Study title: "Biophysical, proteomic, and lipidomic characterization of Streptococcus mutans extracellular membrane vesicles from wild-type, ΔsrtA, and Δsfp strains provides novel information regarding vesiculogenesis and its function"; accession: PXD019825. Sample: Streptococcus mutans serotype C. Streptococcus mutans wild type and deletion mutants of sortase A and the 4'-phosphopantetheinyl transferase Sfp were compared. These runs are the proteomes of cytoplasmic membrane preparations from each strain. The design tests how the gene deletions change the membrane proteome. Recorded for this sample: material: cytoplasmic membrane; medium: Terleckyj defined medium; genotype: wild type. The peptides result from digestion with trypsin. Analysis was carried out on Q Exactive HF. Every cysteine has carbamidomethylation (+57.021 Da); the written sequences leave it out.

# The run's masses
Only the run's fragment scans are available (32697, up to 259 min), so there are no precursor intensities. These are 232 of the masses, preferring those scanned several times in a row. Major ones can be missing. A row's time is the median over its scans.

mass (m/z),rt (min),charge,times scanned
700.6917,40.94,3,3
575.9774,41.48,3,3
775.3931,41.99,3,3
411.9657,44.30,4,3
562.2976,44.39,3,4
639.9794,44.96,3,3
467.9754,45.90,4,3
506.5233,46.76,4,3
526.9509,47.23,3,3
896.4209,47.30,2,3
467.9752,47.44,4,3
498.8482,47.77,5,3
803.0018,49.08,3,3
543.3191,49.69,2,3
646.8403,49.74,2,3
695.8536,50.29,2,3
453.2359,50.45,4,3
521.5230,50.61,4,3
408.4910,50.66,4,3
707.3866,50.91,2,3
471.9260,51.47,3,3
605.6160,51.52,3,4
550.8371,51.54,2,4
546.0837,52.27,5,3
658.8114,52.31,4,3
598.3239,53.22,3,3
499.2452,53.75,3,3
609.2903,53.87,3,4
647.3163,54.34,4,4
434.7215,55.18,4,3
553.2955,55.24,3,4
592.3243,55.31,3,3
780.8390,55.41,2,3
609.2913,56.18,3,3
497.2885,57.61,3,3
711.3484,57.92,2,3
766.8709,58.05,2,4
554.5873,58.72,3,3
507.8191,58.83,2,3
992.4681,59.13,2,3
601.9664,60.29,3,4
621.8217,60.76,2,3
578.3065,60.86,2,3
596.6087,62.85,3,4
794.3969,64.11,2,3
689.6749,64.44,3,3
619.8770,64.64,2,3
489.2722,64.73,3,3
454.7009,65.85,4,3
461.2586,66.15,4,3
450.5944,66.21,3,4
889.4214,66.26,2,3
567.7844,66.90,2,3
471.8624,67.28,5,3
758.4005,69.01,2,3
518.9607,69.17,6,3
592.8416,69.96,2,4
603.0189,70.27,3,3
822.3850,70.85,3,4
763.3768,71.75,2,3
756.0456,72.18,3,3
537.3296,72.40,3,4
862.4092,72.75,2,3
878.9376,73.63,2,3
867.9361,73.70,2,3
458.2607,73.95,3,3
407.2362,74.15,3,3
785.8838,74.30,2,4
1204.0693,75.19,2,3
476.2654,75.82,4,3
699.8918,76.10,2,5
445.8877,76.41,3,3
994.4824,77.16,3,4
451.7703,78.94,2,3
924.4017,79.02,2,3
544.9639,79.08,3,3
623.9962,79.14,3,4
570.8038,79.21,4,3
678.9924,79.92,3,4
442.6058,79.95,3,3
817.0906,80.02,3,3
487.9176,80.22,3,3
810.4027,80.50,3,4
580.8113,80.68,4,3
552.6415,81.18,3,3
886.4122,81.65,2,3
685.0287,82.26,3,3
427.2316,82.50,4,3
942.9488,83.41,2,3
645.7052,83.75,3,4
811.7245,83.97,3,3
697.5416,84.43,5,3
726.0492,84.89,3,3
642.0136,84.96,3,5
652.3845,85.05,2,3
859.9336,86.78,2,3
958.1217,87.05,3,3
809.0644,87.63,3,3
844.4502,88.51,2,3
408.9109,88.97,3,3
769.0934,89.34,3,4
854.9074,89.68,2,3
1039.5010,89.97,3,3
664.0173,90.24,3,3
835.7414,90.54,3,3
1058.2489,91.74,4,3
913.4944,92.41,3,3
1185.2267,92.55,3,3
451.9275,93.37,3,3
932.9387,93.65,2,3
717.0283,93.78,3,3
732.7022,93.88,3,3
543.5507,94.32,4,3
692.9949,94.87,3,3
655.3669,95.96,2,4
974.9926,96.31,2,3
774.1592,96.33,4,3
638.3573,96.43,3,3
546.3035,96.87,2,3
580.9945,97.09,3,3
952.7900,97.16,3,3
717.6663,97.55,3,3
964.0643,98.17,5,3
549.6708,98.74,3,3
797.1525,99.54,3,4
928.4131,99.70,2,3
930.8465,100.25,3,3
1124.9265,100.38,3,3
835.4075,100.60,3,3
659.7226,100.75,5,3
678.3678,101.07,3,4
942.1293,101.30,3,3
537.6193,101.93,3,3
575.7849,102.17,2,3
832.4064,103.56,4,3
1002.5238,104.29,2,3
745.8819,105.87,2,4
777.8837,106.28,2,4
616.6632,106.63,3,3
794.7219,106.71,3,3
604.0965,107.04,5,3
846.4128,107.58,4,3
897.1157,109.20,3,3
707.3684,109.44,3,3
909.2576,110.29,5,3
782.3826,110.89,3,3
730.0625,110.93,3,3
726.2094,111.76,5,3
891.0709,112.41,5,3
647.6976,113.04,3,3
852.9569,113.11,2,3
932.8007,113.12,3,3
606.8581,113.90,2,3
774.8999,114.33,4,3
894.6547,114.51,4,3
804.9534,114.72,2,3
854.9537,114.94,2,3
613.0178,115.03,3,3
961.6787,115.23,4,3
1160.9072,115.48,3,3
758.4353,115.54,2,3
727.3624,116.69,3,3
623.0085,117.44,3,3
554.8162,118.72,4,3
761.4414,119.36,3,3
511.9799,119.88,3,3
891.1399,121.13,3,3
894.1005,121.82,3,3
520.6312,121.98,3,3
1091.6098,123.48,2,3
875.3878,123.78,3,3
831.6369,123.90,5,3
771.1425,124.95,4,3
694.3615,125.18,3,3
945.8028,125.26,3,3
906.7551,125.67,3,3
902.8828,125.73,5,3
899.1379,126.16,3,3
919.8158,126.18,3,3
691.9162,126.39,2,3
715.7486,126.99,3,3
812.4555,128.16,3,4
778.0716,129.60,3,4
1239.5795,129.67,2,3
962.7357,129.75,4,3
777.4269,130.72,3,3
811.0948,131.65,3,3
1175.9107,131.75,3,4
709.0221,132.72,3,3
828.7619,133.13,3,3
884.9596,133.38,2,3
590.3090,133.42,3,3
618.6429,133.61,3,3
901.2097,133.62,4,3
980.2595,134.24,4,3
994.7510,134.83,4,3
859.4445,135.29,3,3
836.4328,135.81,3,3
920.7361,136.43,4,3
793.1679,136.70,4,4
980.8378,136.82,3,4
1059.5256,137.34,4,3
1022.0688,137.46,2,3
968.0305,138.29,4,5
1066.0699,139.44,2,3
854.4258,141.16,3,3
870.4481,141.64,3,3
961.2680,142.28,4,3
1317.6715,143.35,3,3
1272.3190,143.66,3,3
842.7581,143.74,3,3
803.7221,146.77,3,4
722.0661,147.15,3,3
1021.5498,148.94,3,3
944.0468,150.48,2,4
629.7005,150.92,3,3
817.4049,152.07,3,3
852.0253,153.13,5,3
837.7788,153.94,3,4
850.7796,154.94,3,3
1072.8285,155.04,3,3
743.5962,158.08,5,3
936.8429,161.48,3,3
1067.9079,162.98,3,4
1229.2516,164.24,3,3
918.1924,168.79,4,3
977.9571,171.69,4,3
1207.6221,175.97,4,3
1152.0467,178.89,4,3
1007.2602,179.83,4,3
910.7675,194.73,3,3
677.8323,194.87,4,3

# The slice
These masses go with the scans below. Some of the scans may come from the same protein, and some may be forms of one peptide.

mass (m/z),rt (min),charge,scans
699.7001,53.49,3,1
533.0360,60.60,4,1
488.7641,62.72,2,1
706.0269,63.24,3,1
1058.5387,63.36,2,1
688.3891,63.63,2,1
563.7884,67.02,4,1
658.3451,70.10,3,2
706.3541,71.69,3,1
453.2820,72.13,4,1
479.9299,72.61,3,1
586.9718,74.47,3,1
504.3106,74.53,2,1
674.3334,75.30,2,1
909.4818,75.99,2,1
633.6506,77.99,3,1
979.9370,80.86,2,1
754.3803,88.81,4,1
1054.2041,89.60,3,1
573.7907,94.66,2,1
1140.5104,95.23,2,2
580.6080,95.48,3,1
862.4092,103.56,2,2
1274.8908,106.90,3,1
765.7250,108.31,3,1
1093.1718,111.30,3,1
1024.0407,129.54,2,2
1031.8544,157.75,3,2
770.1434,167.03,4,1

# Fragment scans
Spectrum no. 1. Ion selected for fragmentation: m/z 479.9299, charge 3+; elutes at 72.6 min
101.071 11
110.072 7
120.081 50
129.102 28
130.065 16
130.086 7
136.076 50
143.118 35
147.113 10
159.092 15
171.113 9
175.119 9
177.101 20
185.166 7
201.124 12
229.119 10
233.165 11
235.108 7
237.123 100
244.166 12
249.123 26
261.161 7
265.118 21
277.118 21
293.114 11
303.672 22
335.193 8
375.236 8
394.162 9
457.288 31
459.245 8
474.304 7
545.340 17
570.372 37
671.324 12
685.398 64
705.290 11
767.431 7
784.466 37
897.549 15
Putative IDs:
1) TYEFLVDLGRPK (99%)
Fragment matches: imm F at 120.08 | y1-H2O+ at 129.10 | y1-NH3+ at 130.09 | imm Y at 136.08 | int LG-CO at 143.12 | y1+ at 147.11 | int LG at 171.11 | int DL-CO at 201.12 | int DL at 229.12 | int FL-CO at 233.17 | a2+ at 237.12 | y2+ at 244.17 | int EF-CO at 249.12 | int FL at 261.16 | b2+ at 265.12 | int EF at 277.12 | int YE at 293.11 | b3+ at 394.16 | y4+ at 457.29 | y5+ at 570.37 | y6+ at 685.40 | y7+ at 784.47 | y8+ at 897.55

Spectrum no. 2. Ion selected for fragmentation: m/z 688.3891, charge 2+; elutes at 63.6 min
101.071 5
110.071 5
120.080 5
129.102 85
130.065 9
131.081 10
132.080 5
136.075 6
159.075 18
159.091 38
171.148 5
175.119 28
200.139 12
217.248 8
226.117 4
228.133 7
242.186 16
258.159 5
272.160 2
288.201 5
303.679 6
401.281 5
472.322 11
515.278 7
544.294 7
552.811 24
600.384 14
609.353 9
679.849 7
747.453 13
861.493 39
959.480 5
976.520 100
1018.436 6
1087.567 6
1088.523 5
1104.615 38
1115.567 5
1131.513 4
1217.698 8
Putative IDs:
1) SALKDNFQALLR (99%)
Fragment matches: imm Q at 101.07 | imm F at 120.08 | a2+ at 131.08 | b2+ at 159.08 | y1+ at 175.12 | int LK at 242.19 | b3+ at 272.16 | y2+ at 288.20 | y3+ at 401.28 | y4+ at 472.32 | b5+ at 515.28 | y9-NH3++ at 544.29 | y9++ at 552.81 | y5+ at 600.38 | y10++ at 609.35 | y6+ at 747.45 | y7+ at 861.49 | y8-NH3+ at 959.48 | y8+ at 976.52 | y9+ at 1104.62 | y10+ at 1217.70

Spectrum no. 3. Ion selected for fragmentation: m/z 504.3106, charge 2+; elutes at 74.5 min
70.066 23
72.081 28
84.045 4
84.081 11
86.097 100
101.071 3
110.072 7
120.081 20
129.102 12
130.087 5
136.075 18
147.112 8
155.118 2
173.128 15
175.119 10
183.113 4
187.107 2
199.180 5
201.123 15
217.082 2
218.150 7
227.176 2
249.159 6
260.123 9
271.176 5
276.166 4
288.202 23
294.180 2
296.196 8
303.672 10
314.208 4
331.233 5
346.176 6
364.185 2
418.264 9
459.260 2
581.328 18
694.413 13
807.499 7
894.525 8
Putative IDs:
1) LSLLYSLAK (99%)
Fragment matches: imm K-NH3 at 84.08 | imm L/I at 86.10 | y1-H2O+ at 129.10 | y1-NH3+ at 130.09 | imm Y at 136.08 | y1+ at 147.11 | a2+ at 173.13 | b2-H2O+ at 183.11 | int LL-CO at 199.18 | b2+ at 201.12 | y2+ at 218.15 | int LL at 227.18 | b3-H2O+ at 296.20 | b3+ at 314.21 | y3+ at 331.23 | int LYS-H2O at 346.18 | int LYS at 364.19 | y4+ at 418.26 | y5+ at 581.33 | y6+ at 694.41 | y7+ at 807.50 | y8+ at 894.53

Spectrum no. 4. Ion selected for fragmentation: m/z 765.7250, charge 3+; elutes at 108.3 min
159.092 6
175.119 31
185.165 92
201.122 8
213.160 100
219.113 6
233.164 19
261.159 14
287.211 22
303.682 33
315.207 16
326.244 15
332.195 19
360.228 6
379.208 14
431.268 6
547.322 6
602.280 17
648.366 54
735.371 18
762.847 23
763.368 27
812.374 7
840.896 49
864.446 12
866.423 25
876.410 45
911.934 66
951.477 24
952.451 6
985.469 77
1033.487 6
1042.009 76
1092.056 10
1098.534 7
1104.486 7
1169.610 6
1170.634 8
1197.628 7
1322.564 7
Putative IDs: no reliable match

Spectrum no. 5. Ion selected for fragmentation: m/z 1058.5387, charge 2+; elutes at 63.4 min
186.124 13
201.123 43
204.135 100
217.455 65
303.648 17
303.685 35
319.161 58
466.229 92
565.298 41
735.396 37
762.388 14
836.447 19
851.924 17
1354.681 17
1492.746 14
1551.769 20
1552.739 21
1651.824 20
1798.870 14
Putative IDs:
1) SLVNPNHGTSSSVTGLVFDGK (90%)
Fragment matches: y2-H2O+ at 186.12 | b2+ at 201.12 | y2+ at 204.14 | y3+ at 319.16 | y4+ at 466.23 | y5+ at 565.30 | y7+ at 735.40 | b7+ at 762.39 | y8+ at 836.45 | y17++ at 851.92 | y14+ at 1354.68 | b16+ at 1551.77 | y18-H2O+ at 1798.87

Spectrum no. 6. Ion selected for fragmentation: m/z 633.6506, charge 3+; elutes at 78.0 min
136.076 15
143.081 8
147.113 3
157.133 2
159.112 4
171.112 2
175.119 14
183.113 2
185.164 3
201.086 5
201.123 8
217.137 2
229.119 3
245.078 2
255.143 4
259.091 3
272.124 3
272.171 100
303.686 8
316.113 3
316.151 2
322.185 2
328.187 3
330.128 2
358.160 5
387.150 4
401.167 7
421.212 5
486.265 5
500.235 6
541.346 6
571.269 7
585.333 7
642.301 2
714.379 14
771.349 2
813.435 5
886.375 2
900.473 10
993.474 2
Putative IDs:
1) AAEEVAAEDISVEVVDPR (99%)
Fragment matches: b2+ at 143.08 | int VA at 171.11 | y1+ at 175.12 | int IS-H2O at 183.11 | int AE at 201.09 | int IS at 201.12 | int EV at 229.12 | int ED at 245.08 | y2-NH3+ at 255.14 | int EE at 259.09 | b3+ at 272.12 | y2+ at 272.17 | int AED at 316.11 | int DIS at 316.15 | int VEV at 328.19 | int AEE at 330.13 | int EEV at 358.16 | int AAED at 387.15 | b4+ at 401.17 | y4+ at 486.27 | b5+ at 500.24 | b6+ at 571.27 | y5+ at 585.33 | b7+ at 642.30 | y6+ at 714.38 | b8+ at 771.35 | y7+ at 813.44 | b9+ at 886.38 | y8+ at 900.47

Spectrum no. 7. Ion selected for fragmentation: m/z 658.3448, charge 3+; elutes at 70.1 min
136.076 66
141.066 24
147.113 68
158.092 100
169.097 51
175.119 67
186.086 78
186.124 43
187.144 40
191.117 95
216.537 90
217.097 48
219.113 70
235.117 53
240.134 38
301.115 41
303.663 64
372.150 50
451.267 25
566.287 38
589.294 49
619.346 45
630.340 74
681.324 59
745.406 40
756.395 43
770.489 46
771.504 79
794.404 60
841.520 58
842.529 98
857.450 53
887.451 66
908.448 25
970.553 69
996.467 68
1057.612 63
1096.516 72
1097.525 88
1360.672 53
Putative IDs:
1) NADAIKFNELTHMEVLK (99%)
Fragment matches: y1+ at 147.11 | a2+ at 158.09 | b2+ at 186.09 | b3+ at 301.12 | b4+ at 372.15 | y5+ at 619.35 | y6+ at 756.40 | y7+ at 857.45 | y8+ at 970.55 | y11+ at 1360.67

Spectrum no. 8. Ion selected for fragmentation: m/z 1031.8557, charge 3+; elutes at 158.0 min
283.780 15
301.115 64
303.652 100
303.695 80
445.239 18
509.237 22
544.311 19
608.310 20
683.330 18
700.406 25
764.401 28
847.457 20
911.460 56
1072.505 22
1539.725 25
Putative IDs:
1) DGQIELSNDVIATVVGGSANEIFGVVGM(+15.99)ASK (60%)
Fragment matches: b3+ at 301.12 | y5-CH4SO+ at 445.24 | y5+ at 509.24 | y6-CH4SO+ at 544.31 | y6+ at 608.31 | y8+ at 764.40 | y9+ at 911.46 | y16+ at 1539.73

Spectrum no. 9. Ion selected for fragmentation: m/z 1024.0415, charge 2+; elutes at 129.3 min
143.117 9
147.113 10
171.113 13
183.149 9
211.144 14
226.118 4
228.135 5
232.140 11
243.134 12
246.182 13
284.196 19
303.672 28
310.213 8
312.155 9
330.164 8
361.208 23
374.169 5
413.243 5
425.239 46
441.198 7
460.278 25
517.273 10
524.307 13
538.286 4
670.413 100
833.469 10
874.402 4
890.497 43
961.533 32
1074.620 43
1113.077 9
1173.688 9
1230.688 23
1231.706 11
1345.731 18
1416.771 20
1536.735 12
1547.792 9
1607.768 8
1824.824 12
Putative IDs:
1) VQTAIAM(+15.99)QQVAEPYIRGR (60%)
Fragment matches: b2+ at 228.14 | y2+ at 232.14 | b3-NH3+ at 312.16 | y7+ at 890.50 | y8+ at 961.53

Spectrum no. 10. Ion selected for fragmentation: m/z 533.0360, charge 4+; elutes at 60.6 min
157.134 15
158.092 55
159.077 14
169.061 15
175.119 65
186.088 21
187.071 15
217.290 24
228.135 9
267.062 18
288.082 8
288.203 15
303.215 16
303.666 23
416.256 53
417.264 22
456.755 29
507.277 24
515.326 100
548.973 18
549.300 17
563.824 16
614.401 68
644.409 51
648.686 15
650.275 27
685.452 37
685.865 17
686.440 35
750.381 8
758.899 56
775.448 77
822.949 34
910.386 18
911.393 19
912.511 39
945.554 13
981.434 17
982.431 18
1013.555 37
Against scan 7, this peptide measures about 156.10 Da heavier. The peaks in common include scan 7's b2+. Moved by the same mass: that scan's y1+ to 303.22 (y2+ here), y5+ to 775.45 (y6+ here), y6+ to 912.51 (y7+ here), y7+ to 1013.56 (y8+ here).
Putative IDs:
1) NADAIKFNELTHMEVLKR (99%)
Fragment matches: a2+ at 158.09 | int AD-CO at 159.08 | b2-NH3+ at 169.06 | y1+ at 175.12 | b2+ at 186.09 | int AD at 187.07 | y2+ at 303.22 | y7++ at 456.76 | y8++ at 507.28 | y13+++ at 548.97 | y9++ at 563.82 | y5+ at 644.41 | y16+++ at 648.69 | y12-NH3++ at 750.38 | y12++ at 758.90 | y6+ at 775.45 | y13++ at 822.95 | y7+ at 912.51 | y8+ at 1013.56

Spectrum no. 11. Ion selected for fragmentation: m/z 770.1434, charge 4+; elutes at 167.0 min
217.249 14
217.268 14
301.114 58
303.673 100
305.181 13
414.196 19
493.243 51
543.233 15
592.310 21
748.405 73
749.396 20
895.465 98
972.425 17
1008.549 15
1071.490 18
Putative IDs:
1) DGQIELSNDVIATVVGGSANEIFGVVGMASK (90%)
Fragment matches: b3+ at 301.11 | y3+ at 305.18 | b4+ at 414.20 | y5+ at 493.24 | b5+ at 543.23 | y6+ at 592.31 | y8+ at 748.41 | y9+ at 895.47 | b9+ at 972.43 | y10+ at 1008.55 | b10+ at 1071.49

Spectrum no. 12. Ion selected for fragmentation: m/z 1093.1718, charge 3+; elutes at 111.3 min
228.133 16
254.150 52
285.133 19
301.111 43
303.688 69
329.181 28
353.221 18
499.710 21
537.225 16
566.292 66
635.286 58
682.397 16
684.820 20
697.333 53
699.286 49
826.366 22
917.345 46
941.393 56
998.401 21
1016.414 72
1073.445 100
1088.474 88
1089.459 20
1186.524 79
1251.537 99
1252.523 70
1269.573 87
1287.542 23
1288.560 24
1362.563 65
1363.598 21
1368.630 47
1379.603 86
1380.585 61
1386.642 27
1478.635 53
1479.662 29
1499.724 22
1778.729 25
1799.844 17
Putative IDs:
1) HFNNGEMSVGLTVIDGQVQYFDEMGYQAK (99%)
Fragment matches: int QV at 228.13 | b2+ at 285.13 | int NGE at 301.11 | y3-NH3+ at 329.18 | b9-H2O++ at 499.71 | b10++ at 537.23 | y5+ at 566.29 | b12-H2O++ at 635.29 | b13-H2O++ at 684.82 | y6+ at 697.33 | b6+ at 699.29 | y7+ at 826.37 | b8+ at 917.35 | y8+ at 941.39 | b9-H2O+ at 998.40 | b9+ at 1016.41 | b10+ at 1073.45 | y9+ at 1088.47 | b11+ at 1186.52 | y10+ at 1251.54 | b12-H2O+ at 1269.57 | y11-NH3+ at 1362.56 | b13-H2O+ at 1368.63 | y11+ at 1379.60 | b13+ at 1386.64 | y12+ at 1478.64 | b14+ at 1499.72 | b17+ at 1799.84

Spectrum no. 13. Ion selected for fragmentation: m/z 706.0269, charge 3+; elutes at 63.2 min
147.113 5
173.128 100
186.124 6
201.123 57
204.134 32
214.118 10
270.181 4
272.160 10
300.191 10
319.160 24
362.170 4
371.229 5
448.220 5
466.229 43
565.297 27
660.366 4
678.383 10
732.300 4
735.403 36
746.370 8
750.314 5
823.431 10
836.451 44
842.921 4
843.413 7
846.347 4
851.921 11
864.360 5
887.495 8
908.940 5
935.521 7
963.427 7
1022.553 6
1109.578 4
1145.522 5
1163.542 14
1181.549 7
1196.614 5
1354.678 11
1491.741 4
The same neutral mass as scan 5, in a different charge state and at about the same time. Shared peaks include that scan's y2+, y3+, y4+, y5+, y7+, y8+, y14+ and y17++.
Putative IDs:
1) SLVNPNHGTSSSVTGLVFDGK (99%)
Fragment matches: y1+ at 147.11 | a2+ at 173.13 | y2-H2O+ at 186.12 | b2+ at 201.12 | y2+ at 204.13 | int VN at 214.12 | int GLV at 270.18 | int TGL at 272.16 | b3+ at 300.19 | y3+ at 319.16 | int VFD at 362.17 | int VTGL at 371.23 | y4-H2O+ at 448.22 | y4+ at 466.23 | y5+ at 565.30 | y6-H2O+ at 660.37 | y6+ at 678.38 | y7+ at 735.40 | y15++ at 746.37 | y8+ at 836.45 | y17-H2O++ at 842.92 | y17-NH3++ at 843.41 | y17++ at 851.92 | y18++ at 908.94 | y9+ at 935.52 | y10+ at 1022.55 | y11+ at 1109.58 | b12-H2O+ at 1163.54 | b12+ at 1181.55 | y12+ at 1196.61 | y14+ at 1354.68 | y15+ at 1491.74

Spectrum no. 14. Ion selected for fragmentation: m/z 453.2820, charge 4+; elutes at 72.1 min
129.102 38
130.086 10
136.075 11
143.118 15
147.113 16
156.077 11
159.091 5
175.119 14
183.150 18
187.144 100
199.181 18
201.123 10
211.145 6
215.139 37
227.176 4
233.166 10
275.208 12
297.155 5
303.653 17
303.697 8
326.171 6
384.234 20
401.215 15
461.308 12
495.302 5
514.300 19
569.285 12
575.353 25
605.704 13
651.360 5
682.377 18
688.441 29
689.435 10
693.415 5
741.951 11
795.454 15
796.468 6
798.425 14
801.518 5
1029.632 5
Putative IDs:
1) TLIPLDKDLIINSVKK (99%)
Fragment matches: y1-H2O+ at 129.10 | y1-NH3+ at 130.09 | y1+ at 147.11 | int IP-CO at 183.15 | a2+ at 187.14 | int LI-CO at 199.18 | int IP at 211.15 | b2+ at 215.14 | int LI at 227.18 | y2+ at 275.21 | int PLD at 326.17 | y4+ at 461.31 | y5+ at 575.35 | int PLDKDL at 682.38 | y6+ at 688.44 | y12++ at 693.42 | y13++ at 741.95 | y7+ at 801.52 | y9+ at 1029.63

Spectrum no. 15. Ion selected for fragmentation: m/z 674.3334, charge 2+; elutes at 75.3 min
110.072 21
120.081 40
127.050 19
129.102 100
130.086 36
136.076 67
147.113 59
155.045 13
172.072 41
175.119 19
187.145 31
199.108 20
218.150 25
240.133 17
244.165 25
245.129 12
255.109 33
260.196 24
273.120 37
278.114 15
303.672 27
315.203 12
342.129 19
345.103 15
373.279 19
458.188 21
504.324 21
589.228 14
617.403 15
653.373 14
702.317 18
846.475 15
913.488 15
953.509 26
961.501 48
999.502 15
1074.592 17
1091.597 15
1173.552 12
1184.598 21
Putative IDs:
1) YGGAFLEELQAK plus a sodium ion in place of a proton (+21.982 Da), site not determined (40%)
Fragment matches: imm F at 120.08 | y1-H2O+ at 129.10 | y1-NH3+ at 130.09 | imm Y at 136.08 | y1+ at 147.11 | y2+ at 218.15 | b3+ at 278.11 | y11+ at 1184.60

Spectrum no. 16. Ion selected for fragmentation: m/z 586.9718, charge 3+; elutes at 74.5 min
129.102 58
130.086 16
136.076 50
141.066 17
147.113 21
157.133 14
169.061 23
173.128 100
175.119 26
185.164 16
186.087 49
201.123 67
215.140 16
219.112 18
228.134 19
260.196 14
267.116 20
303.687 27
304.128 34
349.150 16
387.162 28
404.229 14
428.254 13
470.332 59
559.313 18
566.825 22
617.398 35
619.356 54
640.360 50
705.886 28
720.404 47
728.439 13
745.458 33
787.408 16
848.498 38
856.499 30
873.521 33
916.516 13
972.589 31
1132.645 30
Putative IDs:
1) ANYMFGGGLKTPVTFR (99%)
Fragment matches: imm Y at 136.08 | b2-NH3+ at 169.06 | y1+ at 175.12 | b2+ at 186.09 | int GGL at 228.13 | b3+ at 349.15 | y11++ at 566.83 | y5+ at 619.36 | y12++ at 640.36 | y13++ at 705.89 | y6+ at 720.40 | y14++ at 787.41 | y7+ at 848.50 | y11+ at 1132.65
Likely interfering peptide: SLVQQFPIIK (2+), giving y1+ at 147.11 | b2+ at 201.12 | y2+ at 260.20 | y4+ at 470.33 | y5+ at 617.40 | y6+ at 745.46 | y7+ at 873.52 | y8+ at 972.59

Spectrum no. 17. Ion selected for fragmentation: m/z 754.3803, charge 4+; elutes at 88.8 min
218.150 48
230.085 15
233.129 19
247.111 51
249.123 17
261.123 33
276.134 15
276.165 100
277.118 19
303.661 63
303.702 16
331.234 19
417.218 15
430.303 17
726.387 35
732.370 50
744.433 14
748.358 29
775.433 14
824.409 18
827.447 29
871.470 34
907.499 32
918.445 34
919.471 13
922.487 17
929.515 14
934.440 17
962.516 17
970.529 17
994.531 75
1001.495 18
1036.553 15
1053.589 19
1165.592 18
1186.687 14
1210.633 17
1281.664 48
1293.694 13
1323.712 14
Putative IDs:
1) VM(+15.99)FEGFSNFQAFATKKEEYTNVVIAK (90%)
Fragment matches: y2+ at 218.15 | b2+ at 247.11 | y3+ at 331.23 | y4+ at 430.30 | y17++ at 970.53 | y9+ at 1036.55 | y11+ at 1293.69

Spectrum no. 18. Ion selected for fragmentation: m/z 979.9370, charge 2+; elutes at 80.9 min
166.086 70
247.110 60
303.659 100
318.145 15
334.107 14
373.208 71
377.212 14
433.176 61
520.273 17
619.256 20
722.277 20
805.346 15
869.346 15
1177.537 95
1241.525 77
Putative IDs:
1) VM(+15.99)ADWVPDQM(+15.99)YAFPEK (90%)
Fragment matches: b2+ at 247.11 | b3+ at 318.15 | int M(+15.99)AD at 334.11 | y3+ at 373.21 | b4+ at 433.18 | y4+ at 520.27 | b5+ at 619.26 | int PDQM(+15.99)YA at 722.28

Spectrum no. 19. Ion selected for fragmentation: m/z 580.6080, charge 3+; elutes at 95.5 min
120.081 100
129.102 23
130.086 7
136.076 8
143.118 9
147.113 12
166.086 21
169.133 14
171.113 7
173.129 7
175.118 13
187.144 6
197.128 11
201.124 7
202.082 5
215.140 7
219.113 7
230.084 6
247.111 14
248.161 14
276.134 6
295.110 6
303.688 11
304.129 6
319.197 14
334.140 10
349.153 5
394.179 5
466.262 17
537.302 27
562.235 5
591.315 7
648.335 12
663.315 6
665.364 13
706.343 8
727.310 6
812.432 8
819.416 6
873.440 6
Putative IDs:
1) VM(+15.99)FEGFSNFQAFATK (99%)
Fragment matches: imm F at 120.08 | y1-H2O+ at 129.10 | y1-NH3+ at 130.09 | y1+ at 147.11 | int SN at 202.08 | a2+ at 219.11 | b2+ at 247.11 | y2+ at 248.16 | int FQ at 276.13 | int M(+15.99)F at 295.11 | y3+ at 319.20 | int FEG at 334.14 | int FSN at 349.15 | b3+ at 394.18 | y4+ at 466.26 | y5+ at 537.30 | b5-H2O+ at 562.24 | y6-NH3+ at 648.34 | b6-CH4SO+ at 663.32 | y6+ at 665.36 | b6+ at 727.31 | y7+ at 812.43

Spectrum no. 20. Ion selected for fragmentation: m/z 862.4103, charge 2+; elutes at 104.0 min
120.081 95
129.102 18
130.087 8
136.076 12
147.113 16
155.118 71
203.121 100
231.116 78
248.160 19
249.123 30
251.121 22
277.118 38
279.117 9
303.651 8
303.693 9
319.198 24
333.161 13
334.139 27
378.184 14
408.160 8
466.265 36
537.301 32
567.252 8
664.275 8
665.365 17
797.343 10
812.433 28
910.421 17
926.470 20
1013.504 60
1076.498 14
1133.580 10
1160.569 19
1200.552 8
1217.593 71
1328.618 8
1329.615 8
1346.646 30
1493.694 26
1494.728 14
Compared with scan 19, this peptide measures about 16.00 Da lighter. Recurring here: scan 19's y1+, y2+, y3+, y4+, y5+, y6+ and y7+. Shifted by that mass: that scan's b2+ to 231.12, b3+ to 378.18.
Putative IDs:
1) VMFEGFSNFQAFATK (99%)
Fragment matches: imm F at 120.08 | y1-H2O+ at 129.10 | y1-NH3+ at 130.09 | y1+ at 147.11 | a2+ at 203.12 | b2+ at 231.12 | y2+ at 248.16 | int FE-CO at 249.12 | int MF-CO at 251.12 | int FE at 277.12 | int MF at 279.12 | y3+ at 319.20 | int FEG at 334.14 | b3+ at 378.18 | int MFE at 408.16 | y4+ at 466.27 | y5+ at 537.30 | y6+ at 665.37 | y7+ at 812.43 | y8+ at 926.47 | y9+ at 1013.50 | y10+ at 1160.57 | y11-NH3+ at 1200.55 | y11+ at 1217.59 | y12-H2O+ at 1328.62 | y12-NH3+ at 1329.62 | y12+ at 1346.65 | y13+ at 1493.69

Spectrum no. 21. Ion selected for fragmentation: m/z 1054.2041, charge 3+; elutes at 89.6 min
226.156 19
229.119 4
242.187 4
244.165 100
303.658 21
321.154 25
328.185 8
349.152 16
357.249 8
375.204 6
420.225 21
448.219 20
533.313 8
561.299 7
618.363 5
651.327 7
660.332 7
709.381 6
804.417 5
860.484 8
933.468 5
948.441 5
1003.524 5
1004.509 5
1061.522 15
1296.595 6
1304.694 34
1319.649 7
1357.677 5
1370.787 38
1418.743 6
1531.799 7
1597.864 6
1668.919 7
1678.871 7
Putative IDs:
1) GAGYVLKDQATNTYFNISDNKEINFLPK (99%)
Fragment matches: y2-H2O+ at 226.16 | int LK at 242.19 | y2+ at 244.17 | a4+ at 321.15 | b4+ at 349.15 | y3+ at 357.25 | int FNI at 375.20 | a5+ at 420.23 | b5+ at 448.22 | b6+ at 561.30 | y5+ at 618.36 | b13-H2O++ at 651.33 | b13++ at 660.33 | y12++ at 709.38 | b8+ at 804.42 | y7+ at 860.48 | b10+ at 1003.52 | y11+ at 1304.69 | b13+ at 1319.65 | y13+ at 1531.80 | y14+ at 1678.87

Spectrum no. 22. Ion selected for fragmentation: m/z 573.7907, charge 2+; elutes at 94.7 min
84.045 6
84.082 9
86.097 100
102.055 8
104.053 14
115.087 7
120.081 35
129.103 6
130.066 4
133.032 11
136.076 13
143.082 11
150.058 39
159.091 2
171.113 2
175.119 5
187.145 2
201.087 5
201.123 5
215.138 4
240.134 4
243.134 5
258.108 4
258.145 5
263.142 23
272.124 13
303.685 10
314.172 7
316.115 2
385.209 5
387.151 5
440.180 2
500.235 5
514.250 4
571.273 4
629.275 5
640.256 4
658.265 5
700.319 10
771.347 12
Putative IDs:
1) AAEIEADAILM (99%)
Fragment matches: imm E-H2O at 84.05 | imm L/I at 86.10 | imm E at 102.06 | imm M at 104.05 | a2+ at 115.09 | b2+ at 143.08 | y1+ at 150.06 | int AE at 201.09 | int EI-CO at 215.14 | int EI at 243.13 | int ADA at 258.11 | y2+ at 263.14 | b3+ at 272.12 | int AEI at 314.17 | int EAD at 316.12 | b4+ at 385.21 | int EADA at 387.15 | b5+ at 514.25 | b7+ at 700.32 | b8+ at 771.35

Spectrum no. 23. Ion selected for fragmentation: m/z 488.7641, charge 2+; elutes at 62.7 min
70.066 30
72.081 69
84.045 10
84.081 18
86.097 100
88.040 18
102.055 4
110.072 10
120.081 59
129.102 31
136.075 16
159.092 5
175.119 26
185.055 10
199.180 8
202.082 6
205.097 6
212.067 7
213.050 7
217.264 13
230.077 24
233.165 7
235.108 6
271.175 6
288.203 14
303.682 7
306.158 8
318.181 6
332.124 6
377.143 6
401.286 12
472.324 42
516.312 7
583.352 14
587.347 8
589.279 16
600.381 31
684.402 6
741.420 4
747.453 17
Against scan 2, this peptide measures about 399.25 Da lighter. Shared peaks include that scan's y1+, y2+, y3+, y4+, y5+ and y6+.
Putative IDs:
1) DNFQALLR (99%)
Fragment matches: imm Q-NH3 at 84.05 | imm L/I at 86.10 | a1+ at 88.04 | imm F at 120.08 | y1+ at 175.12 | a2+ at 202.08 | b2-H2O+ at 212.07 | b2-NH3+ at 213.05 | b2+ at 230.08 | y2-NH3+ at 271.18 | y2+ at 288.20 | b3+ at 377.14 | y3+ at 401.29 | y4+ at 472.32 | y5-NH3+ at 583.35 | y5+ at 600.38 | y6+ at 747.45
Likely interfering peptide: VKIVATLGPAVEIR (3+), giving y4+ at 516.31 | y5+ at 587.35 | y6+ at 684.40 | y7+ at 741.42

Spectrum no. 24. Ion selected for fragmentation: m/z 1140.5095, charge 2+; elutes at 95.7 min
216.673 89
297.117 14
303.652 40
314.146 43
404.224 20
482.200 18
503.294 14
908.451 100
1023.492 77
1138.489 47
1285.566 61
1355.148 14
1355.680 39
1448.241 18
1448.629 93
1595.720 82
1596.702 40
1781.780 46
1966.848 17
Putative IDs:
1) NAQGQWFYFDN(+0.98)NGYAVTGAR (85%)
Fragment matches: b3-NH3+ at 297.12 | b3+ at 314.15 | y4+ at 404.22 | b5-NH3+ at 482.20 | y5+ at 503.29 | y9+ at 908.45 | y10+ at 1023.49 | y12+ at 1285.57 | y13+ at 1448.63 | y14+ at 1595.72 | y15+ at 1781.78 | y17+ at 1966.85

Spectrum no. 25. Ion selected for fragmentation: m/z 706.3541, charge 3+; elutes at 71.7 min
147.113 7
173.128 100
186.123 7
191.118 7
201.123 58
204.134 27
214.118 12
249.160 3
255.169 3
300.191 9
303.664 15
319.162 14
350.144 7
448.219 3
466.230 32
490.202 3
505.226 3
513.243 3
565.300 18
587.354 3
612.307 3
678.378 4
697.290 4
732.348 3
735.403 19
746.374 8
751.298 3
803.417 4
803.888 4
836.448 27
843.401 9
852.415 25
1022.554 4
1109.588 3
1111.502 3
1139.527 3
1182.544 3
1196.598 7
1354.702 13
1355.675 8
Compared with scan 5, the neutral mass is about 0.98 Da heavier. The peaks in common include scan 5's b2+, y2+, y3+, y4+, y5+, y7+, y8+ and y14+. Moved by the same mass, divided by the ion's charge: that scan's y17++ to 852.42.
Putative IDs:
1) SLVNPN(+0.98)HGTSSSVTGLVFDGK (98%)
Fragment matches: y1+ at 147.11 | a2+ at 173.13 | y2-H2O+ at 186.12 | b2+ at 201.12 | y2+ at 204.13 | int VN at 214.12 | b3+ at 300.19 | y3+ at 319.16 | int PN(+0.98)H at 350.14 | y4-H2O+ at 448.22 | y4+ at 466.23 | y5+ at 565.30 | y6+ at 678.38 | y7+ at 735.40 | y15++ at 746.37 | y16++ at 803.89 | y8+ at 836.45 | y17-H2O++ at 843.40 | y17++ at 852.42 | y10+ at 1022.55 | y11+ at 1109.59 | b12+ at 1182.54 | y14+ at 1354.70

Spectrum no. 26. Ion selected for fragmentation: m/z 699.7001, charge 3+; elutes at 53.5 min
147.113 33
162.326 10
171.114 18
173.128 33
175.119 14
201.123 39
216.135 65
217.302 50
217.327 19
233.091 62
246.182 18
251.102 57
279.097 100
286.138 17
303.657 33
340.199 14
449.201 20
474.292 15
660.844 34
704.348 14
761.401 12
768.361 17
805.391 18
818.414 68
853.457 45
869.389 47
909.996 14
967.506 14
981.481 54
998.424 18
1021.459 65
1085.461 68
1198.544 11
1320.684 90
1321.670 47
Putative IDs:
1) YDLGISKPNKYGTADDLVK (99%)
Fragment matches: y1+ at 147.11 | int LG at 171.11 | int IS-CO at 173.13 | int IS at 201.12 | int SK at 216.14 | y2+ at 246.18 | a2+ at 251.10 | b2+ at 279.10 | int DLG at 286.14 | int KPN at 340.20 | b4+ at 449.20 | y4+ at 474.29 | y12++ at 660.84 | y7+ at 761.40 | y8+ at 818.41 | y16++ at 853.46 | y17++ at 910.00 | y18++ at 967.51 | y9+ at 981.48 | y12+ at 1320.68

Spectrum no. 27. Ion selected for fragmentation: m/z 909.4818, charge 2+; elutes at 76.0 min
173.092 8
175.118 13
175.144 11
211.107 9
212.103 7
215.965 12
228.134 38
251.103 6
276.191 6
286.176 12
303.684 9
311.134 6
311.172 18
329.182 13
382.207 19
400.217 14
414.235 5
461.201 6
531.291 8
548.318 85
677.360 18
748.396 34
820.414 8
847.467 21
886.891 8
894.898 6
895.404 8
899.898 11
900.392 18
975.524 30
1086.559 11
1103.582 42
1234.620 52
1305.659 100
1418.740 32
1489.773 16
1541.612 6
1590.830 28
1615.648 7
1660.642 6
Putative IDs:
1) VQTAIAMQQVAEPYIR (99%)
Fragment matches: int TA at 173.09 | y1+ at 175.12 | b2-NH3+ at 211.11 | b2+ at 228.13 | int TAI at 286.18 | b3-H2O+ at 311.17 | b3+ at 329.18 | b4-H2O+ at 382.21 | b4+ at 400.22 | int QTAI at 414.24 | int AEPY at 461.20 | y4-NH3+ at 531.29 | y4+ at 548.32 | y5+ at 677.36 | y6+ at 748.40 | y7+ at 847.47 | y8+ at 975.52 | y9-NH3+ at 1086.56 | y9+ at 1103.58 | y10+ at 1234.62 | y11+ at 1305.66 | y12+ at 1418.74 | y13+ at 1489.77 | y14+ at 1590.83

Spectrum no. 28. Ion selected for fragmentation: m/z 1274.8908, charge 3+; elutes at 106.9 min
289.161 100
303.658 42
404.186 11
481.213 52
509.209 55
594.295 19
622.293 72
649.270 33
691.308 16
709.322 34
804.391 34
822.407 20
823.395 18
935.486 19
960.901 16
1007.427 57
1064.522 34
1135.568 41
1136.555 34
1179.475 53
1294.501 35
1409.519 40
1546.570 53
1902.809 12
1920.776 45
Putative IDs:
1) AANDHLSILEAWSYNDTPYLHDDGDNMINMDNR selected as M+2 (40%)
2) AANDHLSILEAWSYDDTPYLHDDGDNMINMDNR selected as M+1 (35%)
3) AANDHLSILEAWSYN(+0.98)DTPYLHDDGDNMINMDNR selected as M+1 (15%)
Fragment matches (first sequence): y2+ at 289.16 | y3+ at 404.19 | a5+ at 481.21 | b5+ at 509.21 | a6+ at 594.30 | b6+ at 622.29 | y5+ at 649.27 | b7-H2O+ at 691.31 | b7+ at 709.32 | b8-H2O+ at 804.39 | b8+ at 822.41 | b9+ at 935.49 | y8+ at 1007.43 | b10+ at 1064.52 | b11+ at 1135.57 | y10+ at 1179.48 | y11+ at 1294.50 | y12+ at 1409.52 | y13+ at 1546.57

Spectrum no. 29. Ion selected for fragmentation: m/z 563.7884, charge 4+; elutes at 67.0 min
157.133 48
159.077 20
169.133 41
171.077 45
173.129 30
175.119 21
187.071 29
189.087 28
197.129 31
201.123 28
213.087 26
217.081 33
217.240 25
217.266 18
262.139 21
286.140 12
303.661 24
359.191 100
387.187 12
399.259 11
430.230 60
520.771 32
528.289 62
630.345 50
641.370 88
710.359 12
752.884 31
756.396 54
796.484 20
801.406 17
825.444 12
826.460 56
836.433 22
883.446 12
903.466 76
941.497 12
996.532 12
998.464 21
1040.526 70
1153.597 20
Putative IDs:
1) TDAGVHAYGQVIHFDLPQQR (90%)
Fragment matches: y1+ at 175.12 | a2+ at 189.09 | b2+ at 217.08 | y8++ at 520.77 | y4+ at 528.29 | y5+ at 641.37 | y6+ at 756.40 | y14++ at 836.43 | y7+ at 903.47 | y8+ at 1040.53 | y9+ at 1153.60

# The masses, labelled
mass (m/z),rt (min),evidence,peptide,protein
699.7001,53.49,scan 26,YDLGISKPNKYGTADDLVK,gtfB (or a close relative)
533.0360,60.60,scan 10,NADAIKFNELTHMEVLKR,pyrH
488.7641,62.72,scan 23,DNFQALLR,Asp23/Gls24 family envelope stress response protein (A0AAX1K0X0)
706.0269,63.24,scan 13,SLVNPNHGTSSSVTGLVFDGK,gtfC
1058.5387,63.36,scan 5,SLVNPNHGTSSSVTGLVFDGK,gtfC
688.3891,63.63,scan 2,SALKDNFQALLR,Asp23/Gls24 family envelope stress response protein (A0AAX1K0X0)
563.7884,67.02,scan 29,TDAGVHAYGQVIHFDLPQQR,truA
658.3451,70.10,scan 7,NADAIKFNELTHMEVLK,pyrH
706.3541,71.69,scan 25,SLVNPN(+0.98)HGTSSSVTGLVFDGK,gtfC
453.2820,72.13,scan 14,TLIPLDKDLIINSVKK,adhB
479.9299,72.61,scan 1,TYEFLVDLGRPK,truA
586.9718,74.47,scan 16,ANYMFGGGLKTPVTFR,adhB
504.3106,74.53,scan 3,LSLLYSLAK,gtfC
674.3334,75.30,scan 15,"YGGAFLEELQAK, carrying a sodium ion in place of a proton (+21.982 Da) at an undetermined site (only a guess)","gtfB (or a close relative), if the peptide is right"
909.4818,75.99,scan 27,VQTAIAMQQVAEPYIR,pyrH
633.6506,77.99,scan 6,AAEEVAAEDISVEVVDPR,adhB
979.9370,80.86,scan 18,VM(+15.99)ADWVPDQM(+15.99)YAFPEK,gtfB
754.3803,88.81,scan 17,VM(+15.99)FEGFSNFQAFATKKEEYTNVVIAK,gtfB (or a close relative)
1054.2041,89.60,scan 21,GAGYVLKDQATNTYFNISDNKEINFLPK,gtfB
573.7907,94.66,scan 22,AAEIEADAILM,pyrH
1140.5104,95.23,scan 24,NAQGQWFYFDN(+0.98)NGYAVTGAR,gtfB
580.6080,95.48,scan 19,VM(+15.99)FEGFSNFQAFATK,gtfB (or a close relative)
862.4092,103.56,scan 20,VMFEGFSNFQAFATK,gtfB (or a close relative)
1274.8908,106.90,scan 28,AANDHLSILEAWSYNDTPYLHDDGDNMINMDNR selected as M+2 (only a guess),"gtfC, if the peptide is right"
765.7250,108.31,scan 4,unknown,-
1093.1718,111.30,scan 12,HFNNGEMSVGLTVIDGQVQYFDEMGYQAK,gtfB
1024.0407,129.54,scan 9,VQTAIAM(+15.99)QQVAEPYIRGR (uncertain),"pyrH, if the peptide is right"
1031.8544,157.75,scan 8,DGQIELSNDVIATVVGGSANEIFGVVGM(+15.99)ASK (uncertain),"Asp23/Gls24 family envelope stress response protein (A0AAX1K0X0), if the peptide is right"
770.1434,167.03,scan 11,DGQIELSNDVIATVVGGSANEIFGVVGMASK,Asp23/Gls24 family envelope stress response protein (A0AAX1K0X0)

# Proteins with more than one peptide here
- Scans 1 and 29: 2 peptides of tRNA pseudouridine synthase A (truA, Q8DWH1). These scans cover residues 52-71 and 110-121 of its 249 residues.
- Scans 2, 11 and 23: 3 peptides of Asp23/Gls24 family envelope stress response protein (IGS65_006670, A0AAX1K0X0). These scans cover residues 9-51 of its 121 residues. Scan 8 may belong here too.
- Scans 3, 5, 13 and 25: 2 peptides of Glucosyltransferase-SI (gtfC, P13470). These scans cover residues 541-549 and 1083-1103 of its 1455 residues. Scan 28 may belong here too.
- Scans 6, 14 and 16: 3 peptides of Acetoin dehydrogenase (TPP-dependent), E1 component beta subunit (adhB, Q8DWD6). These scans cover residues 110-125 and 229-262 of its 337 residues.
- Scans 7, 10, 22 and 27: 4 peptides of Uridylate kinase (pyrH, Q8DSY1). These scans cover residues 101-116, 150-160 and 176-193 of its 245 residues. Scan 9 may belong here too.
- Scans 12, 17, 18, 19, 20, 21, 24 and 26: 7 peptides of Glucosyltransferase-I (gtfB, P08987). These scans cover residues 829-854, 896-914, 926-941, 1031-1058, 1163-1191 and 1285-1304 of its 1476 residues. 3 of the peptides could also come from a close relative. Scan 15 may belong here too.